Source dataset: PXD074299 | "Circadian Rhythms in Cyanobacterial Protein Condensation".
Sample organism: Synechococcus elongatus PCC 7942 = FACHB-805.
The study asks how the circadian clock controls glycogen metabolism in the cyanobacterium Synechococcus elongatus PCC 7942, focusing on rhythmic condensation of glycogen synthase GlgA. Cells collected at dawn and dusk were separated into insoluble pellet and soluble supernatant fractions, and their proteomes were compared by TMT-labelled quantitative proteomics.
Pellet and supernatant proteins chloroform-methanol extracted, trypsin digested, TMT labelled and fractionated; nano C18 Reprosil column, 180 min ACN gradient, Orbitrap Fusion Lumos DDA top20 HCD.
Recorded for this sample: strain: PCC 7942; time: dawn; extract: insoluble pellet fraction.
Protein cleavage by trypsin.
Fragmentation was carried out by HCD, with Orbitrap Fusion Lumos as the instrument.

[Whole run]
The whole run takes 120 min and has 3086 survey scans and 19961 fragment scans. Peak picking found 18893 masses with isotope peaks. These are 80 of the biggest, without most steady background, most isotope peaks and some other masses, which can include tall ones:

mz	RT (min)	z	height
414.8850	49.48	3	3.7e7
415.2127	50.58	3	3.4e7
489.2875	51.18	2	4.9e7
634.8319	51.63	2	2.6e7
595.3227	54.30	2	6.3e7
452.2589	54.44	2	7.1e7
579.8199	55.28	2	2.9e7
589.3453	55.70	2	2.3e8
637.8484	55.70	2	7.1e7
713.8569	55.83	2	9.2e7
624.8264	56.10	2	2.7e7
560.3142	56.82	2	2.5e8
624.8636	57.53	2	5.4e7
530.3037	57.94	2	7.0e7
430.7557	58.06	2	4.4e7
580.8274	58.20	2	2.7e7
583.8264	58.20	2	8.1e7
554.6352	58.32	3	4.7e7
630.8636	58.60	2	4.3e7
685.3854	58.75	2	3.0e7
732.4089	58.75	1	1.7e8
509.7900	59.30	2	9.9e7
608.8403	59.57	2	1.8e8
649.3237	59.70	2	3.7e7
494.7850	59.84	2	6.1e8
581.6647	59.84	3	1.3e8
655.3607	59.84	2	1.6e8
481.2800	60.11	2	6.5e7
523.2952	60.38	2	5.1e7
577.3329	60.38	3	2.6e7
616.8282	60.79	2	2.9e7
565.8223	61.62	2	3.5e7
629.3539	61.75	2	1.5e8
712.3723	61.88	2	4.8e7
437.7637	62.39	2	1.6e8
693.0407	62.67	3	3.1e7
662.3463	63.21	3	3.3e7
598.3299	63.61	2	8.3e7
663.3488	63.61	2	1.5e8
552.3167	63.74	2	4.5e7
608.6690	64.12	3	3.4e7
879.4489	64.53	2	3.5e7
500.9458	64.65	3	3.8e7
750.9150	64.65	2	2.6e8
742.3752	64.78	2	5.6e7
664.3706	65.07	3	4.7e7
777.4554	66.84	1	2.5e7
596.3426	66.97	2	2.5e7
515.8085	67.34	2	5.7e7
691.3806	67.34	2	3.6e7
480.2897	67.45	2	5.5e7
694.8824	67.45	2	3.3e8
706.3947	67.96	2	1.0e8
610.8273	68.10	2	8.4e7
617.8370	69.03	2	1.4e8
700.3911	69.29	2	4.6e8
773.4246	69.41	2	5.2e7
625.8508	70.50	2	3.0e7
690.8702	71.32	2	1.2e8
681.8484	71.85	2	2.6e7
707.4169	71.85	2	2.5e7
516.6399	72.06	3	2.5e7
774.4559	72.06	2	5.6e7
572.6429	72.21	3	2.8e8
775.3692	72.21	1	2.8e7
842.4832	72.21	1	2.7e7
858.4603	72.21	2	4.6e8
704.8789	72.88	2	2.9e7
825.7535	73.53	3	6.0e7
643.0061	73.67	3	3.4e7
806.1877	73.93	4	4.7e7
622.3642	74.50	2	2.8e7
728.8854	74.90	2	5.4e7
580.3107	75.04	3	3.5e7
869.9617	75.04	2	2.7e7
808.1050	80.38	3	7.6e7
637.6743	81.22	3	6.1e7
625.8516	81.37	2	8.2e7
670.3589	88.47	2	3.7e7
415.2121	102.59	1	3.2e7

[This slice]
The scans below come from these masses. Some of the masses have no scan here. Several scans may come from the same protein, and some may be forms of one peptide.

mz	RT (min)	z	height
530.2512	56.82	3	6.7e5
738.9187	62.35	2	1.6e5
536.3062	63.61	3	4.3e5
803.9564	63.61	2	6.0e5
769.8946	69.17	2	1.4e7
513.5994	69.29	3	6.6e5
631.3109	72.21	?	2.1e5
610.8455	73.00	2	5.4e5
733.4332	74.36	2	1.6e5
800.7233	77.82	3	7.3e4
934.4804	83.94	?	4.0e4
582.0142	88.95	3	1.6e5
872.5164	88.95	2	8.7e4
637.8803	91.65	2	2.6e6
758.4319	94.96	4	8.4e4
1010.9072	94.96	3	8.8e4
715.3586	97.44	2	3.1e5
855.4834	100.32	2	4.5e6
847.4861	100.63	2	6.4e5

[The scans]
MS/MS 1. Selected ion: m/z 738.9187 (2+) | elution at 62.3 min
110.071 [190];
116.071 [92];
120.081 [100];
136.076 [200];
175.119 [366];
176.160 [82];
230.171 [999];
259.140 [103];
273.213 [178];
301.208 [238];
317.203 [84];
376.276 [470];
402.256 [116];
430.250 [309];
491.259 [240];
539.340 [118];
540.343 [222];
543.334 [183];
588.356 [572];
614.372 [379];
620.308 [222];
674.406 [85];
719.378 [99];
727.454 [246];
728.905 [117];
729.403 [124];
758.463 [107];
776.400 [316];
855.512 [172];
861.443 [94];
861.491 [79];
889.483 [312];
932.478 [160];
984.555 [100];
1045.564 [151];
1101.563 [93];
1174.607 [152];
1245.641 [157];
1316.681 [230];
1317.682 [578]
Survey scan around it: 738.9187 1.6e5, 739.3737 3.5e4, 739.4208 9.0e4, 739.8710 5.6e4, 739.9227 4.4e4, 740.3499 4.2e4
Possible identities:
  (tmt)-SSSEVGIPDK(tmt)	99%
Peak assignments:
376.276,y1
588.356,y3
758.463,y5
317.203,b1
620.308,b4
719.378,b5
776.400,b6
889.483,b7
1101.563,b9
861.491,a7
230.171,cleaved tag
Looks chimeric with: (tmt)-AELALQESQTR, 2+, precursor 737.91. Ions: y1 175.119, b2 430.250, y4 491.259, b3 543.334, b4 614.372, b5 727.454, b6 855.512, y7 861.443, y8 932.478, b7 984.555, y9 1045.564, y10 1174.607

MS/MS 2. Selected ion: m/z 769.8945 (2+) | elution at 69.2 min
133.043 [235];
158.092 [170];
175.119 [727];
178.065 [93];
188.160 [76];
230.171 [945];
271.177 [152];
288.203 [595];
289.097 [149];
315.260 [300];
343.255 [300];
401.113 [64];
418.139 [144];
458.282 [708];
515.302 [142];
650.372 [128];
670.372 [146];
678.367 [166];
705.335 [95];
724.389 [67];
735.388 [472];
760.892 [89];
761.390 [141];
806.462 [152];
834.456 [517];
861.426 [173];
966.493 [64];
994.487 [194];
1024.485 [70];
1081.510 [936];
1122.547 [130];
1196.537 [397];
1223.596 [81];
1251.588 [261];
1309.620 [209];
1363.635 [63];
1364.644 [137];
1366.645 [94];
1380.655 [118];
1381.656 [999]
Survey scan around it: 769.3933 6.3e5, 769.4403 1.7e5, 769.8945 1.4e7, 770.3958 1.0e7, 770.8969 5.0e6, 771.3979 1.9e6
Possible identities:
  (tmt)-LDGYGVC(cam)QELR	99%
Peak assignments:
175.119,y1
288.203,y2
705.335,y5
861.426,y7
1024.485,y8
1081.510,y9
1196.537,y10
343.255,b1
458.282,b2
515.302,b3
678.367,b4
735.388,b5
834.456,b6
994.487,b7
1122.547,b8
1251.588,b9
158.092,y1-NH3
271.177,y2-NH3
315.260,a1
650.372,a4
806.462,a6
966.493,a7
1223.596,a9
760.892,precursor-H2O++
289.097,internal C(cam)Q
418.139,internal C(cam)QE
133.043,immonium C(cam)
230.171,cleaved tag
761.390,precursor-H2O++ iso1

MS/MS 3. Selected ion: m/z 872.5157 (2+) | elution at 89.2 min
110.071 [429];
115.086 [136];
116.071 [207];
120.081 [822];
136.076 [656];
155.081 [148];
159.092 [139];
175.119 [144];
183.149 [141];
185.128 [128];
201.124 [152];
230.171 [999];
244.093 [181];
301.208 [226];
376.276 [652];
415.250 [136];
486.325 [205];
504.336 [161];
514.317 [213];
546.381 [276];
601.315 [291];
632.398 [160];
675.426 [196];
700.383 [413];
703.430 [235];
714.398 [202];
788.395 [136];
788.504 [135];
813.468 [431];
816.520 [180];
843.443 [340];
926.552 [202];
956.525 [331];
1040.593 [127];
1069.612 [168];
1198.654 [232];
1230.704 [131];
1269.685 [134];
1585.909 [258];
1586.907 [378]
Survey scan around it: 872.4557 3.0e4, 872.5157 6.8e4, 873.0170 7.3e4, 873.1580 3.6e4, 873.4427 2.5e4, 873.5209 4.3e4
Possible identities:
  (tmt)-AGGVAEEIIEAVK(tmt)	99%
Peak assignments:
376.276,y1
546.381,y3
675.426,y4
788.504,y5
1230.704,y9
301.208,b1
415.250,b3
514.317,b4
714.398,b6
843.443,b7
956.525,b8
1069.612,b9
1198.654,b10
1269.685,b11
486.325,a4
230.171,cleaved tag

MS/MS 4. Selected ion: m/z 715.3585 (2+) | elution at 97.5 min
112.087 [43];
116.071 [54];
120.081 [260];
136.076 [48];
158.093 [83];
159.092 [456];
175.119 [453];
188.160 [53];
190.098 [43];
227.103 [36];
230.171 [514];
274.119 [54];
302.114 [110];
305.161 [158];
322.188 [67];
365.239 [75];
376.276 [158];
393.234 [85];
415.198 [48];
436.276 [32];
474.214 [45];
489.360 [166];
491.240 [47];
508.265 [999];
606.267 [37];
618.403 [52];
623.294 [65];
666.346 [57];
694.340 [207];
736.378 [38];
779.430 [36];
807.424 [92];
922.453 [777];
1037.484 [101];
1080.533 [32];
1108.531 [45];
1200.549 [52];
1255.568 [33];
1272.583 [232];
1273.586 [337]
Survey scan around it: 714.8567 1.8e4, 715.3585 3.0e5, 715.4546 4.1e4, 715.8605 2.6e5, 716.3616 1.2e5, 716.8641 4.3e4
Possible identities:
  (tmt)-YDWIDWFR	99%
Peak assignments:
175.119,y1
322.188,y2
623.294,y4
736.378,y5
1037.484,y7
393.234,b1
508.265,b2
694.340,b3
807.424,b4
922.453,b5
1108.531,b6
158.093,y1-NH3
305.161,y2-NH3
491.240,y3-NH3
606.267,y4-NH3
365.239,a1
666.346,a3
779.430,a4
1080.533,a6
274.119,internal DW-CO
302.114,internal DW
415.198,internal DWI
112.087,immonium R-NH3
120.081,immonium F
136.076,immonium Y
159.092,immonium W
230.171,cleaved tag

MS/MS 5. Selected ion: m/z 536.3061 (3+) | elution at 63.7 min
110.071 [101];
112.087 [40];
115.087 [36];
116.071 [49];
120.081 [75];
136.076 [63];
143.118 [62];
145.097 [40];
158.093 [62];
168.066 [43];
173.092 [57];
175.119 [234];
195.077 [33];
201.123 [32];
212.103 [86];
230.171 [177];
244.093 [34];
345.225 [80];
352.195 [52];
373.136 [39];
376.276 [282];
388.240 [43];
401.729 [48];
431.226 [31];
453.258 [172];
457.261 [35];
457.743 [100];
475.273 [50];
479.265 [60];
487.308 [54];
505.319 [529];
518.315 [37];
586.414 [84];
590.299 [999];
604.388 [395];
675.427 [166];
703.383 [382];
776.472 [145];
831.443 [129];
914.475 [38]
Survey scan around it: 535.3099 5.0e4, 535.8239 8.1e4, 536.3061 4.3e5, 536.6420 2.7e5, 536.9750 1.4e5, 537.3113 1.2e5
Possible identities:
  (tmt)-SASDLQTAVEK(tmt)	99%
Peak assignments:
376.276,y1
505.319,y2
604.388,y3
675.427,y4
776.472,y5
388.240,b2
475.273,b3
590.299,b4
703.383,b5
831.443,b6
487.308,y2-H2O
457.261,b3-H2O
914.475,b7-H2O
145.097,internal TA-CO
173.092,internal TA
230.171,cleaved tag

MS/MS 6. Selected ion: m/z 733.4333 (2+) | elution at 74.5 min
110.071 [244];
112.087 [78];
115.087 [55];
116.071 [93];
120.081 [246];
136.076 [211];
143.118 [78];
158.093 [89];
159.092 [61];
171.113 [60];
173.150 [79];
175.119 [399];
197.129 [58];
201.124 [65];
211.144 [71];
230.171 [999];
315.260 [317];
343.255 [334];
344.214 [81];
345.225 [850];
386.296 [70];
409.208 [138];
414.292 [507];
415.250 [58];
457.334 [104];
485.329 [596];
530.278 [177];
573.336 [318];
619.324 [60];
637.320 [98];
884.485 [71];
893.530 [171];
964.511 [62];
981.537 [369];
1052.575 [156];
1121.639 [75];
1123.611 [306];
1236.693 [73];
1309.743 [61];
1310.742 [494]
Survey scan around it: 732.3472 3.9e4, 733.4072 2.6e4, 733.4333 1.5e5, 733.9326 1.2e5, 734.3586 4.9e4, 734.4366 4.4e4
Possible identities:
  (tmt)-IAAPPVDIDGIR	99%
Peak assignments:
175.119,y1
345.225,y3
573.336,y5
884.485,y8
981.537,y9
1052.575,y10
1123.611,y11
343.255,b1
414.292,b2
485.329,b3
893.530,b7
1121.639,b9
158.093,y1-NH3
964.511,y9-NH3
315.260,a1
386.296,a2
457.334,a3
143.118,internal GI-CO
171.113,internal GI
197.129,internal PV
409.208,internal PPVD
637.320,internal PPVDID
112.087,immonium R-NH3
230.171,cleaved tag

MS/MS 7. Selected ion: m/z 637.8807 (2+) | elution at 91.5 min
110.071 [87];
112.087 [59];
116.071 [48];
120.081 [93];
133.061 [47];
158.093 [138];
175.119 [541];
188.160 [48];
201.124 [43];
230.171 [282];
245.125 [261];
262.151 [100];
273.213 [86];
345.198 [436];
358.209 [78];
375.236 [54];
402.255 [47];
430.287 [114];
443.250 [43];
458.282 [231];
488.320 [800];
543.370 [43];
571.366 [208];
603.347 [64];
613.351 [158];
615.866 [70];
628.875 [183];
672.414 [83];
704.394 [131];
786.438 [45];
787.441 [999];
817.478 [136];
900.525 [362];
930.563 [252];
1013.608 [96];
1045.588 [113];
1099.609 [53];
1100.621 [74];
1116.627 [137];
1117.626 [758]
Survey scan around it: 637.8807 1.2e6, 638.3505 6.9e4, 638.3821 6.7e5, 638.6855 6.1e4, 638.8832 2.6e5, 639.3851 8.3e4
Possible identities:
  (tmt)-DLLTDLLSR	99%
Peak assignments:
175.119,y1
262.151,y2
375.236,y3
488.320,y4
603.347,y5
704.394,y6
817.478,y7
930.563,y8
345.198,b1
458.282,b2
571.366,b3
672.414,b4
787.441,b5
900.525,b6
1013.608,b7
158.093,y1-NH3
245.125,y2-NH3
358.209,y3-NH3
430.287,a2
543.370,a3
628.875,precursor-H2O++
201.124,internal LS
443.250,internal LLTD
112.087,immonium R-NH3
230.171,cleaved tag

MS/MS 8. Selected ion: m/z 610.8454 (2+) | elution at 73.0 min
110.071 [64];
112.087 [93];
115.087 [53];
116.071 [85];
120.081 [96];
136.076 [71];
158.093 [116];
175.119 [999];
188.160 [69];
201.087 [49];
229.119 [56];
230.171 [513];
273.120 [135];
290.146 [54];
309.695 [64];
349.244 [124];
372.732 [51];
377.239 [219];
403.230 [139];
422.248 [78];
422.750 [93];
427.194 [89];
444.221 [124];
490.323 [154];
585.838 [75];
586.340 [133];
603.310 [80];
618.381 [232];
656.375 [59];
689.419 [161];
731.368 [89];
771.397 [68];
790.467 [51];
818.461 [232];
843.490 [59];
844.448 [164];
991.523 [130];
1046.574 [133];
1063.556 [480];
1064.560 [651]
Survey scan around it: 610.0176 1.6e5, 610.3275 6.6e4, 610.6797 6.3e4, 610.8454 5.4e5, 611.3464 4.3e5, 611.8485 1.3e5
Possible identities:
  (tmt)-FLQAELDR	99%
Peak assignments:
175.119,y1
290.146,y2
403.230,y3
603.310,y5
731.368,y6
844.448,y7
377.239,b1
490.323,b2
618.381,b3
689.419,b4
818.461,b5
1046.574,b7
158.093,y1-NH3
273.120,y2-NH3
349.244,a1
790.467,a5
201.087,internal AE
229.119,internal LD
112.087,immonium R-NH3
120.081,immonium F
230.171,cleaved tag
Looks chimeric with: (tmt)-RSEGIAVIDVLPGDR, 3+, precursor 609.35. Ions: y4 444.221, y6 656.375, y7 771.397, b6 843.490

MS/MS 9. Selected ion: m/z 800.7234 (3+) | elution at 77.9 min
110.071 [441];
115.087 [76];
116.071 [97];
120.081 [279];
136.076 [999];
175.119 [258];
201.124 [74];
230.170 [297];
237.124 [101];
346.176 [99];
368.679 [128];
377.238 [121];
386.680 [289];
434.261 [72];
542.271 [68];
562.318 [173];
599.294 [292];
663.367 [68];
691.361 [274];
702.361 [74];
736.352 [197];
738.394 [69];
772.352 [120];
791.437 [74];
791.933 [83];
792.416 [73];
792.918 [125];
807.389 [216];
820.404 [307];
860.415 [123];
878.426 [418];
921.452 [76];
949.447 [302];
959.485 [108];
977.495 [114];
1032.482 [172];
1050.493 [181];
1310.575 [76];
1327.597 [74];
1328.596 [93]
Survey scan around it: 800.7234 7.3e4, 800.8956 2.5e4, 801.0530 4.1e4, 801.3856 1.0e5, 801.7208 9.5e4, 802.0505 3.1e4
Possible identities:
  (tmt)-FGQEEETYN(-nh3)IVAAHGYFGR	70%
Peak assignments:
175.119,y1
542.271,y4
599.294,y5
736.352,y6
368.679,y6++
807.389,y7
878.426,y8
977.495,y9
377.238,b1
434.261,b2
562.318,b3
691.361,b4
820.404,b5
949.447,b6
1050.493,b7
1310.575,b9
1032.482,b7-H2O
663.367,a4
792.416,a5
921.452,a6
110.071,immonium H
120.081,immonium F
136.076,immonium Y
230.170,cleaved tag

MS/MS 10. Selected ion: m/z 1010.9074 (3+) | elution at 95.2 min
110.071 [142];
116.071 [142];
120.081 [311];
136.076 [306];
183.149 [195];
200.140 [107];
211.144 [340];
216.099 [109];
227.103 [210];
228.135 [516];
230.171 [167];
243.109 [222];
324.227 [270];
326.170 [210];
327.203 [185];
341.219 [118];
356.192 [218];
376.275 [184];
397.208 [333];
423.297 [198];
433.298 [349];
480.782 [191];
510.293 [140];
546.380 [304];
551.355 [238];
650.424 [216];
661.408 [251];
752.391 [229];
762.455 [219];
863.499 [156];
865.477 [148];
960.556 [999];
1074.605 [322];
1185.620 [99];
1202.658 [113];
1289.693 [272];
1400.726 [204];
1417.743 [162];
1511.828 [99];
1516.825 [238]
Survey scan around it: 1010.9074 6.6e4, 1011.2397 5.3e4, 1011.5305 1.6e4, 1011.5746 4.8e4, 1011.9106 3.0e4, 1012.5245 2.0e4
Possible identities:
  LNQPEVAIPLLVQVVQSQNPTTDLGK(tmt)	99%
Peak assignments:
376.275,y1
433.298,y2
546.380,y3
661.408,y4
762.455,y5
863.499,y6
960.556,y7
480.782,y7++
1074.605,y8
1202.658,y9
1289.693,y10
1417.743,y11
1516.825,y12
228.135,b2
356.192,b3
752.391,b7
865.477,b8
1185.620,y9-NH3
1400.726,y11-NH3
200.140,a2
183.149,internal IP-CO
211.144,internal IP
216.099,internal QS
227.103,internal PE
243.109,internal NQ
324.227,internal IPL
326.170,internal PEV
327.203,internal VQV
341.219,internal LVQ
397.208,internal PEVA
423.297,internal PLLV
510.293,internal PEVAI
551.355,internal PLLVQ
650.424,internal PLLVQV
230.171,cleaved tag

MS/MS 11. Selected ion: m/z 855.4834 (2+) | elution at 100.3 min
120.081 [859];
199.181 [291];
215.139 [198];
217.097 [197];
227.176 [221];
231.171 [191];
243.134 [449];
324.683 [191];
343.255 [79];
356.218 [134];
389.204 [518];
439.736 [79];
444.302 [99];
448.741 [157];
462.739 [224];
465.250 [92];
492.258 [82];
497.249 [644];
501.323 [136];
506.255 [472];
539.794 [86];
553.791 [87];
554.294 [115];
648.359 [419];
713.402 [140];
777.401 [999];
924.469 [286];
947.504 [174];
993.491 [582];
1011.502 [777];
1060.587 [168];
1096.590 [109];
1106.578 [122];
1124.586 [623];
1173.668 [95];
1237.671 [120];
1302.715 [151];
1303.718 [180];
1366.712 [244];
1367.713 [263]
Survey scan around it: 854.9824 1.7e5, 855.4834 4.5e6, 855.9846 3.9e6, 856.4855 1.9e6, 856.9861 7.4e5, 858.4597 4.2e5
Possible identities:
  (tmt)-LTGM(ox)EFSLLELLV	99%
Peak assignments:
231.171,y2
1367.713,y12
343.255,b1
444.302,b2
501.323,b3
648.359,b4
777.401,b5
924.469,b6
1011.502,b7
1124.586,b8
1237.671,b9
1366.712,b10
1303.718,y12-CH4SO
713.402,b5-CH4SO
947.504,b7-CH4SO
993.491,b7-H2O
1060.587,b8-CH4SO
1106.578,b8-H2O
1173.668,b9-CH4SO
1302.715,b10-CH4SO
1096.590,a8
199.181,internal LL-CO
215.139,internal LE-CO
227.176,internal LL
243.134,internal LE
356.218,internal LLE
120.081,immonium F

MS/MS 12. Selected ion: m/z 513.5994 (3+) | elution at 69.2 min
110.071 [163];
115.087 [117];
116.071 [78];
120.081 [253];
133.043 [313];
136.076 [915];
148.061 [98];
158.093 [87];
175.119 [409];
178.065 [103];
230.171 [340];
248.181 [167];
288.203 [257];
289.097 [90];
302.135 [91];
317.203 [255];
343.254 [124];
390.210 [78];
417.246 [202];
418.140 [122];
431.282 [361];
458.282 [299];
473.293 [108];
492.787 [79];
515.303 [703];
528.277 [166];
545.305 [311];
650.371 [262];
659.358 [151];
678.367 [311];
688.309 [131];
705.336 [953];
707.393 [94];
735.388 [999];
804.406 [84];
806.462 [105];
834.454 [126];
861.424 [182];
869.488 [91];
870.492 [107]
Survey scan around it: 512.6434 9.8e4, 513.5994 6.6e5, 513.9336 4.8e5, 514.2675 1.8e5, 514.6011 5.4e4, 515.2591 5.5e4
The same neutral mass as scan 2, at another charge and at about the same time. The peaks in common include scan 2's b3, b4, b5, b6, y1, y2, y5 and y7.
Possible identities:
  (tmt)-LDGYGVC(cam)QELR	99%
Peak assignments:
175.119,y1
288.203,y2
417.246,y3
545.305,y4
705.336,y5
804.406,y6
861.424,y7
343.254,b1
458.282,b2
515.303,b3
678.367,b4
735.388,b5
834.454,b6
158.093,y1-NH3
528.277,y4-NH3
688.309,y5-NH3
650.371,a4
707.393,a5
806.462,a6
289.097,internal C(cam)Q
418.140,internal C(cam)QE
133.043,immonium C(cam)
136.076,immonium Y
230.171,cleaved tag

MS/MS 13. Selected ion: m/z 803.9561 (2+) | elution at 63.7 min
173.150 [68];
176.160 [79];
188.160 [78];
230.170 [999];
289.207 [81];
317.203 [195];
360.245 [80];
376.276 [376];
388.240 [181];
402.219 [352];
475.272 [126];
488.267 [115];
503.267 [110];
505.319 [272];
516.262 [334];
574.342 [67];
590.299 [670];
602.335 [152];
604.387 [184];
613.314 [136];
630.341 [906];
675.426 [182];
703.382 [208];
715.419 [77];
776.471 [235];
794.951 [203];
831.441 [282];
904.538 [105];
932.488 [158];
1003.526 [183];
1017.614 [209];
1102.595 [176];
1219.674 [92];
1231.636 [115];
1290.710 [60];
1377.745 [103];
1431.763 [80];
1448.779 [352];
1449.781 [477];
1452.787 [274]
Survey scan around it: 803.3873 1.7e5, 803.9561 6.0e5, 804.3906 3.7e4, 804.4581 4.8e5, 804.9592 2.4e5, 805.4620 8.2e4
Same neutral mass as scan 5, in a different charge state and at about the same time. Recurring here: scan 5's b4, b5, b6, y1, y2, y3, y4 and y5.
Possible identities:
  (tmt)-SASDLQTAVEK(tmt)	99%
Peak assignments:
376.276,y1
505.319,y2
604.387,y3
675.426,y4
776.471,y5
904.538,y6
1017.614,y7
1219.674,y9
1290.710,y10
317.203,b1
388.240,b2
475.272,b3
590.299,b4
703.382,b5
831.441,b6
932.488,b7
1003.526,b8
1102.595,b9
1231.636,b10
289.207,a1
360.245,a2
794.951,precursor-H2O++
230.170,cleaved tag

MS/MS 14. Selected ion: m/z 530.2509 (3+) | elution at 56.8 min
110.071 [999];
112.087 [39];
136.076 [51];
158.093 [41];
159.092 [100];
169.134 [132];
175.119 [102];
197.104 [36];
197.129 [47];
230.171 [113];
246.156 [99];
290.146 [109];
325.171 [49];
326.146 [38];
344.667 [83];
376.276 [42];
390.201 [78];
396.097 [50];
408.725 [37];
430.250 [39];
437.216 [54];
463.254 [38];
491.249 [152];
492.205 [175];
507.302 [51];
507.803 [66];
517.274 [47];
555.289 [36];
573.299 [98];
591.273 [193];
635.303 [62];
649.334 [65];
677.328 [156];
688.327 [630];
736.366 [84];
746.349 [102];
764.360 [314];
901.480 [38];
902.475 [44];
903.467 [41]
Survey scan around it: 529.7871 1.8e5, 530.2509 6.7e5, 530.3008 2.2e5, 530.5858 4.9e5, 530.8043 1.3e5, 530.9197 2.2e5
Possible identities:
  (tmt)-C(cam)TWSHPVSDRD	99%
Peak assignments:
290.146,y2
492.205,y4
591.273,y5
688.327,y6
344.667,y6++
390.201,b1
491.249,b2
677.328,b3
764.360,b4
746.349,b4-H2O
463.254,a2
649.334,a3
736.366,a4
169.134,internal PV-CO
197.129,internal PV
555.289,internal PVSDR
110.071,immonium H
112.087,immonium R-NH3
159.092,immonium W
230.171,cleaved tag

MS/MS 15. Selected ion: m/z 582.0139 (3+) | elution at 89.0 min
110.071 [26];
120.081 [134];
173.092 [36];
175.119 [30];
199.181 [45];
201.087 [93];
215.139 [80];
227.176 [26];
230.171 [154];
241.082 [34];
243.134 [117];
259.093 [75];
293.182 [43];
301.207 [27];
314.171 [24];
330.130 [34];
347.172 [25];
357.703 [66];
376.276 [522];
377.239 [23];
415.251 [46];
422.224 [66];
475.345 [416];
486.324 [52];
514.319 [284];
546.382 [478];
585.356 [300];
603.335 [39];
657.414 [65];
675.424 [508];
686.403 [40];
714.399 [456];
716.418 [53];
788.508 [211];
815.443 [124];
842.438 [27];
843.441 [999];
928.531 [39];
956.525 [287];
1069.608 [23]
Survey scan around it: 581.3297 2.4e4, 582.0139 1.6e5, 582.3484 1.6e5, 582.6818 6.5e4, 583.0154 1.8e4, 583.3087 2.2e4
The same neutral mass as scan 3, in a different charge state and at about the same time. The peaks in common include scan 3's b6, b7, b8, b9, y1, y3, y4 and y5.
Possible identities:
  (tmt)-AGGVAEEIIEAVK(tmt)	99%
Peak assignments:
376.276,y1
475.345,y2
546.382,y3
675.424,y4
788.508,y5
301.207,b1
415.251,b3
514.319,b4
585.356,b5
714.399,b6
843.441,b7
956.525,b8
1069.608,b9
657.414,y4-H2O
486.324,a4
686.403,a6
815.443,a7
928.531,a8
173.092,internal AE-CO
199.181,internal II-CO
201.087,internal AE
215.139,internal EI-CO
227.176,internal II
241.082,internal EE-H2O
243.134,internal EI
259.093,internal EE
314.171,internal IEA
330.130,internal AEE
230.171,cleaved tag

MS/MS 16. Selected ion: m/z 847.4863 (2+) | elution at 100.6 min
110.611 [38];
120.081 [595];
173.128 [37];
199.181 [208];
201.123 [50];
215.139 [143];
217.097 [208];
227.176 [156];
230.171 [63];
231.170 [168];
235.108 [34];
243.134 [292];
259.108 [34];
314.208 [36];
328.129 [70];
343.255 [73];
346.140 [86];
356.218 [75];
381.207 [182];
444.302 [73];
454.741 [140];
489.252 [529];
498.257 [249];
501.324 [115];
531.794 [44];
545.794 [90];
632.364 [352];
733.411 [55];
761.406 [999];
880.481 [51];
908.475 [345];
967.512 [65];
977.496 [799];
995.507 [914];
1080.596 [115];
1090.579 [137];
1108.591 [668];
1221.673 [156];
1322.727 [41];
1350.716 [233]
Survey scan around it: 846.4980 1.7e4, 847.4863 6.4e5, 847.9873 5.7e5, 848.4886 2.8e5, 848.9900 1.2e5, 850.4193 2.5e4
Against scan 11, this peptide measures about 15.99 Da lighter. Shared peaks include scan 11's b1, b2, b3 and y2. Moved by the same mass: that scan's b4 to 632.364, b5 to 761.406, b6 to 908.475, b7 to 995.507, b8 to 1108.591.
Possible identities:
  (tmt)-LTGMEFSLLELLV	99%
Peak assignments:
231.170,y2
343.255,b1
444.302,b2
501.324,b3
632.364,b4
761.406,b5
908.475,b6
995.507,b7
1108.591,b8
1221.673,b9
1350.716,b10
977.496,b7-H2O
1090.579,b8-H2O
733.411,a5
880.481,a6
967.512,a7
1080.596,a8
1322.727,a10
173.128,internal SL-CO
199.181,internal LL-CO
201.123,internal SL
215.139,internal LE-CO
217.097,internal FS-H2O
227.176,internal LL
235.108,internal FS
243.134,internal LE
314.208,internal SLL
356.218,internal LLE
120.081,immonium F
230.171,cleaved tag

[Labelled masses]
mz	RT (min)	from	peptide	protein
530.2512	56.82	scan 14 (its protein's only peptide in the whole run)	(tmt)-C(cam)TWSHPVSDRD	Uncharacterized protein (Q31NJ1) (rests on one peptide)
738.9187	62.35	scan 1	(tmt)-SSSEVGIPDK(tmt)	PDZ/DHR/GLGF (Q31P88)
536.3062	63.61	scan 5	(tmt)-SASDLQTAVEK(tmt)	PDZ/DHR/GLGF (Q31P88)
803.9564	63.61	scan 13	(tmt)-SASDLQTAVEK(tmt)	PDZ/DHR/GLGF (Q31P88)
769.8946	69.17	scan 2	(tmt)-LDGYGVC(cam)QELR	Probable transcriptional regulator ycf27 (Q31N86)
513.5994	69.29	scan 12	(tmt)-LDGYGVC(cam)QELR	Probable transcriptional regulator ycf27 (Q31N86)
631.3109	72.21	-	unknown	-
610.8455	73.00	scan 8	(tmt)-FLQAELDR	Peptidase M14, carboxypeptidase A (Q8KPU3)
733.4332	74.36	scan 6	(tmt)-IAAPPVDIDGIR	psbA2 (or a close relative)
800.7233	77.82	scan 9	(tmt)-FGQEEETYN(-nh3)IVAAHGYFGR (uncertain)	psbA2 (or a close relative), if the peptide is right
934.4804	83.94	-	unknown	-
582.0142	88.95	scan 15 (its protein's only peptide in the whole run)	(tmt)-AGGVAEEIIEAVK(tmt)	dacA (rests on one peptide)
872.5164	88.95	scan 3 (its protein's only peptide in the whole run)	(tmt)-AGGVAEEIIEAVK(tmt)	dacA (rests on one peptide)
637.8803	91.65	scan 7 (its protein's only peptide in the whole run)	(tmt)-DLLTDLLSR	Restriction endonuclease type IV Mrr domain-containing protein (Q31Q77) (rests on one peptide)
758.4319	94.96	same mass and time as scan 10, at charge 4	LNQPEVAIPLLVQVVQSQNPTTDLGK(tmt)	Uncharacterized protein SEE0036 (Q8KPQ8)
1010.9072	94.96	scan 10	LNQPEVAIPLLVQVVQSQNPTTDLGK(tmt)	Uncharacterized protein SEE0036 (Q8KPQ8)
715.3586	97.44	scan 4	(tmt)-YDWIDWFR	Peptidase M14, carboxypeptidase A (Q8KPU3)
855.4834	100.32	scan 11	(tmt)-LTGM(ox)EFSLLELLV	Probable transcriptional regulator ycf27 (Q31N86)
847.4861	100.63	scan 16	(tmt)-LTGMEFSLLELLV	Probable transcriptional regulator ycf27 (Q31N86)

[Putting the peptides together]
- Scans 1, 5 and 13: 2 peptides of PDZ/DHR/GLGF (Synpcc7942_1101, Q31P88). These scans cover residues 203-212 and 343-353 of its 385 residues.
- Scans 2, 11, 12 and 16: 2 peptides of Probable transcriptional regulator ycf27 (Synpcc7942_1453, Q31N86). These scans cover residues 62-72 and 160-172 of its 244 residues.
- Scans 4 and 8: 2 peptides of Peptidase M14, carboxypeptidase A (SEC0015, Q8KPU3). These scans cover residues 355-362 and 417-424 of its 559 residues.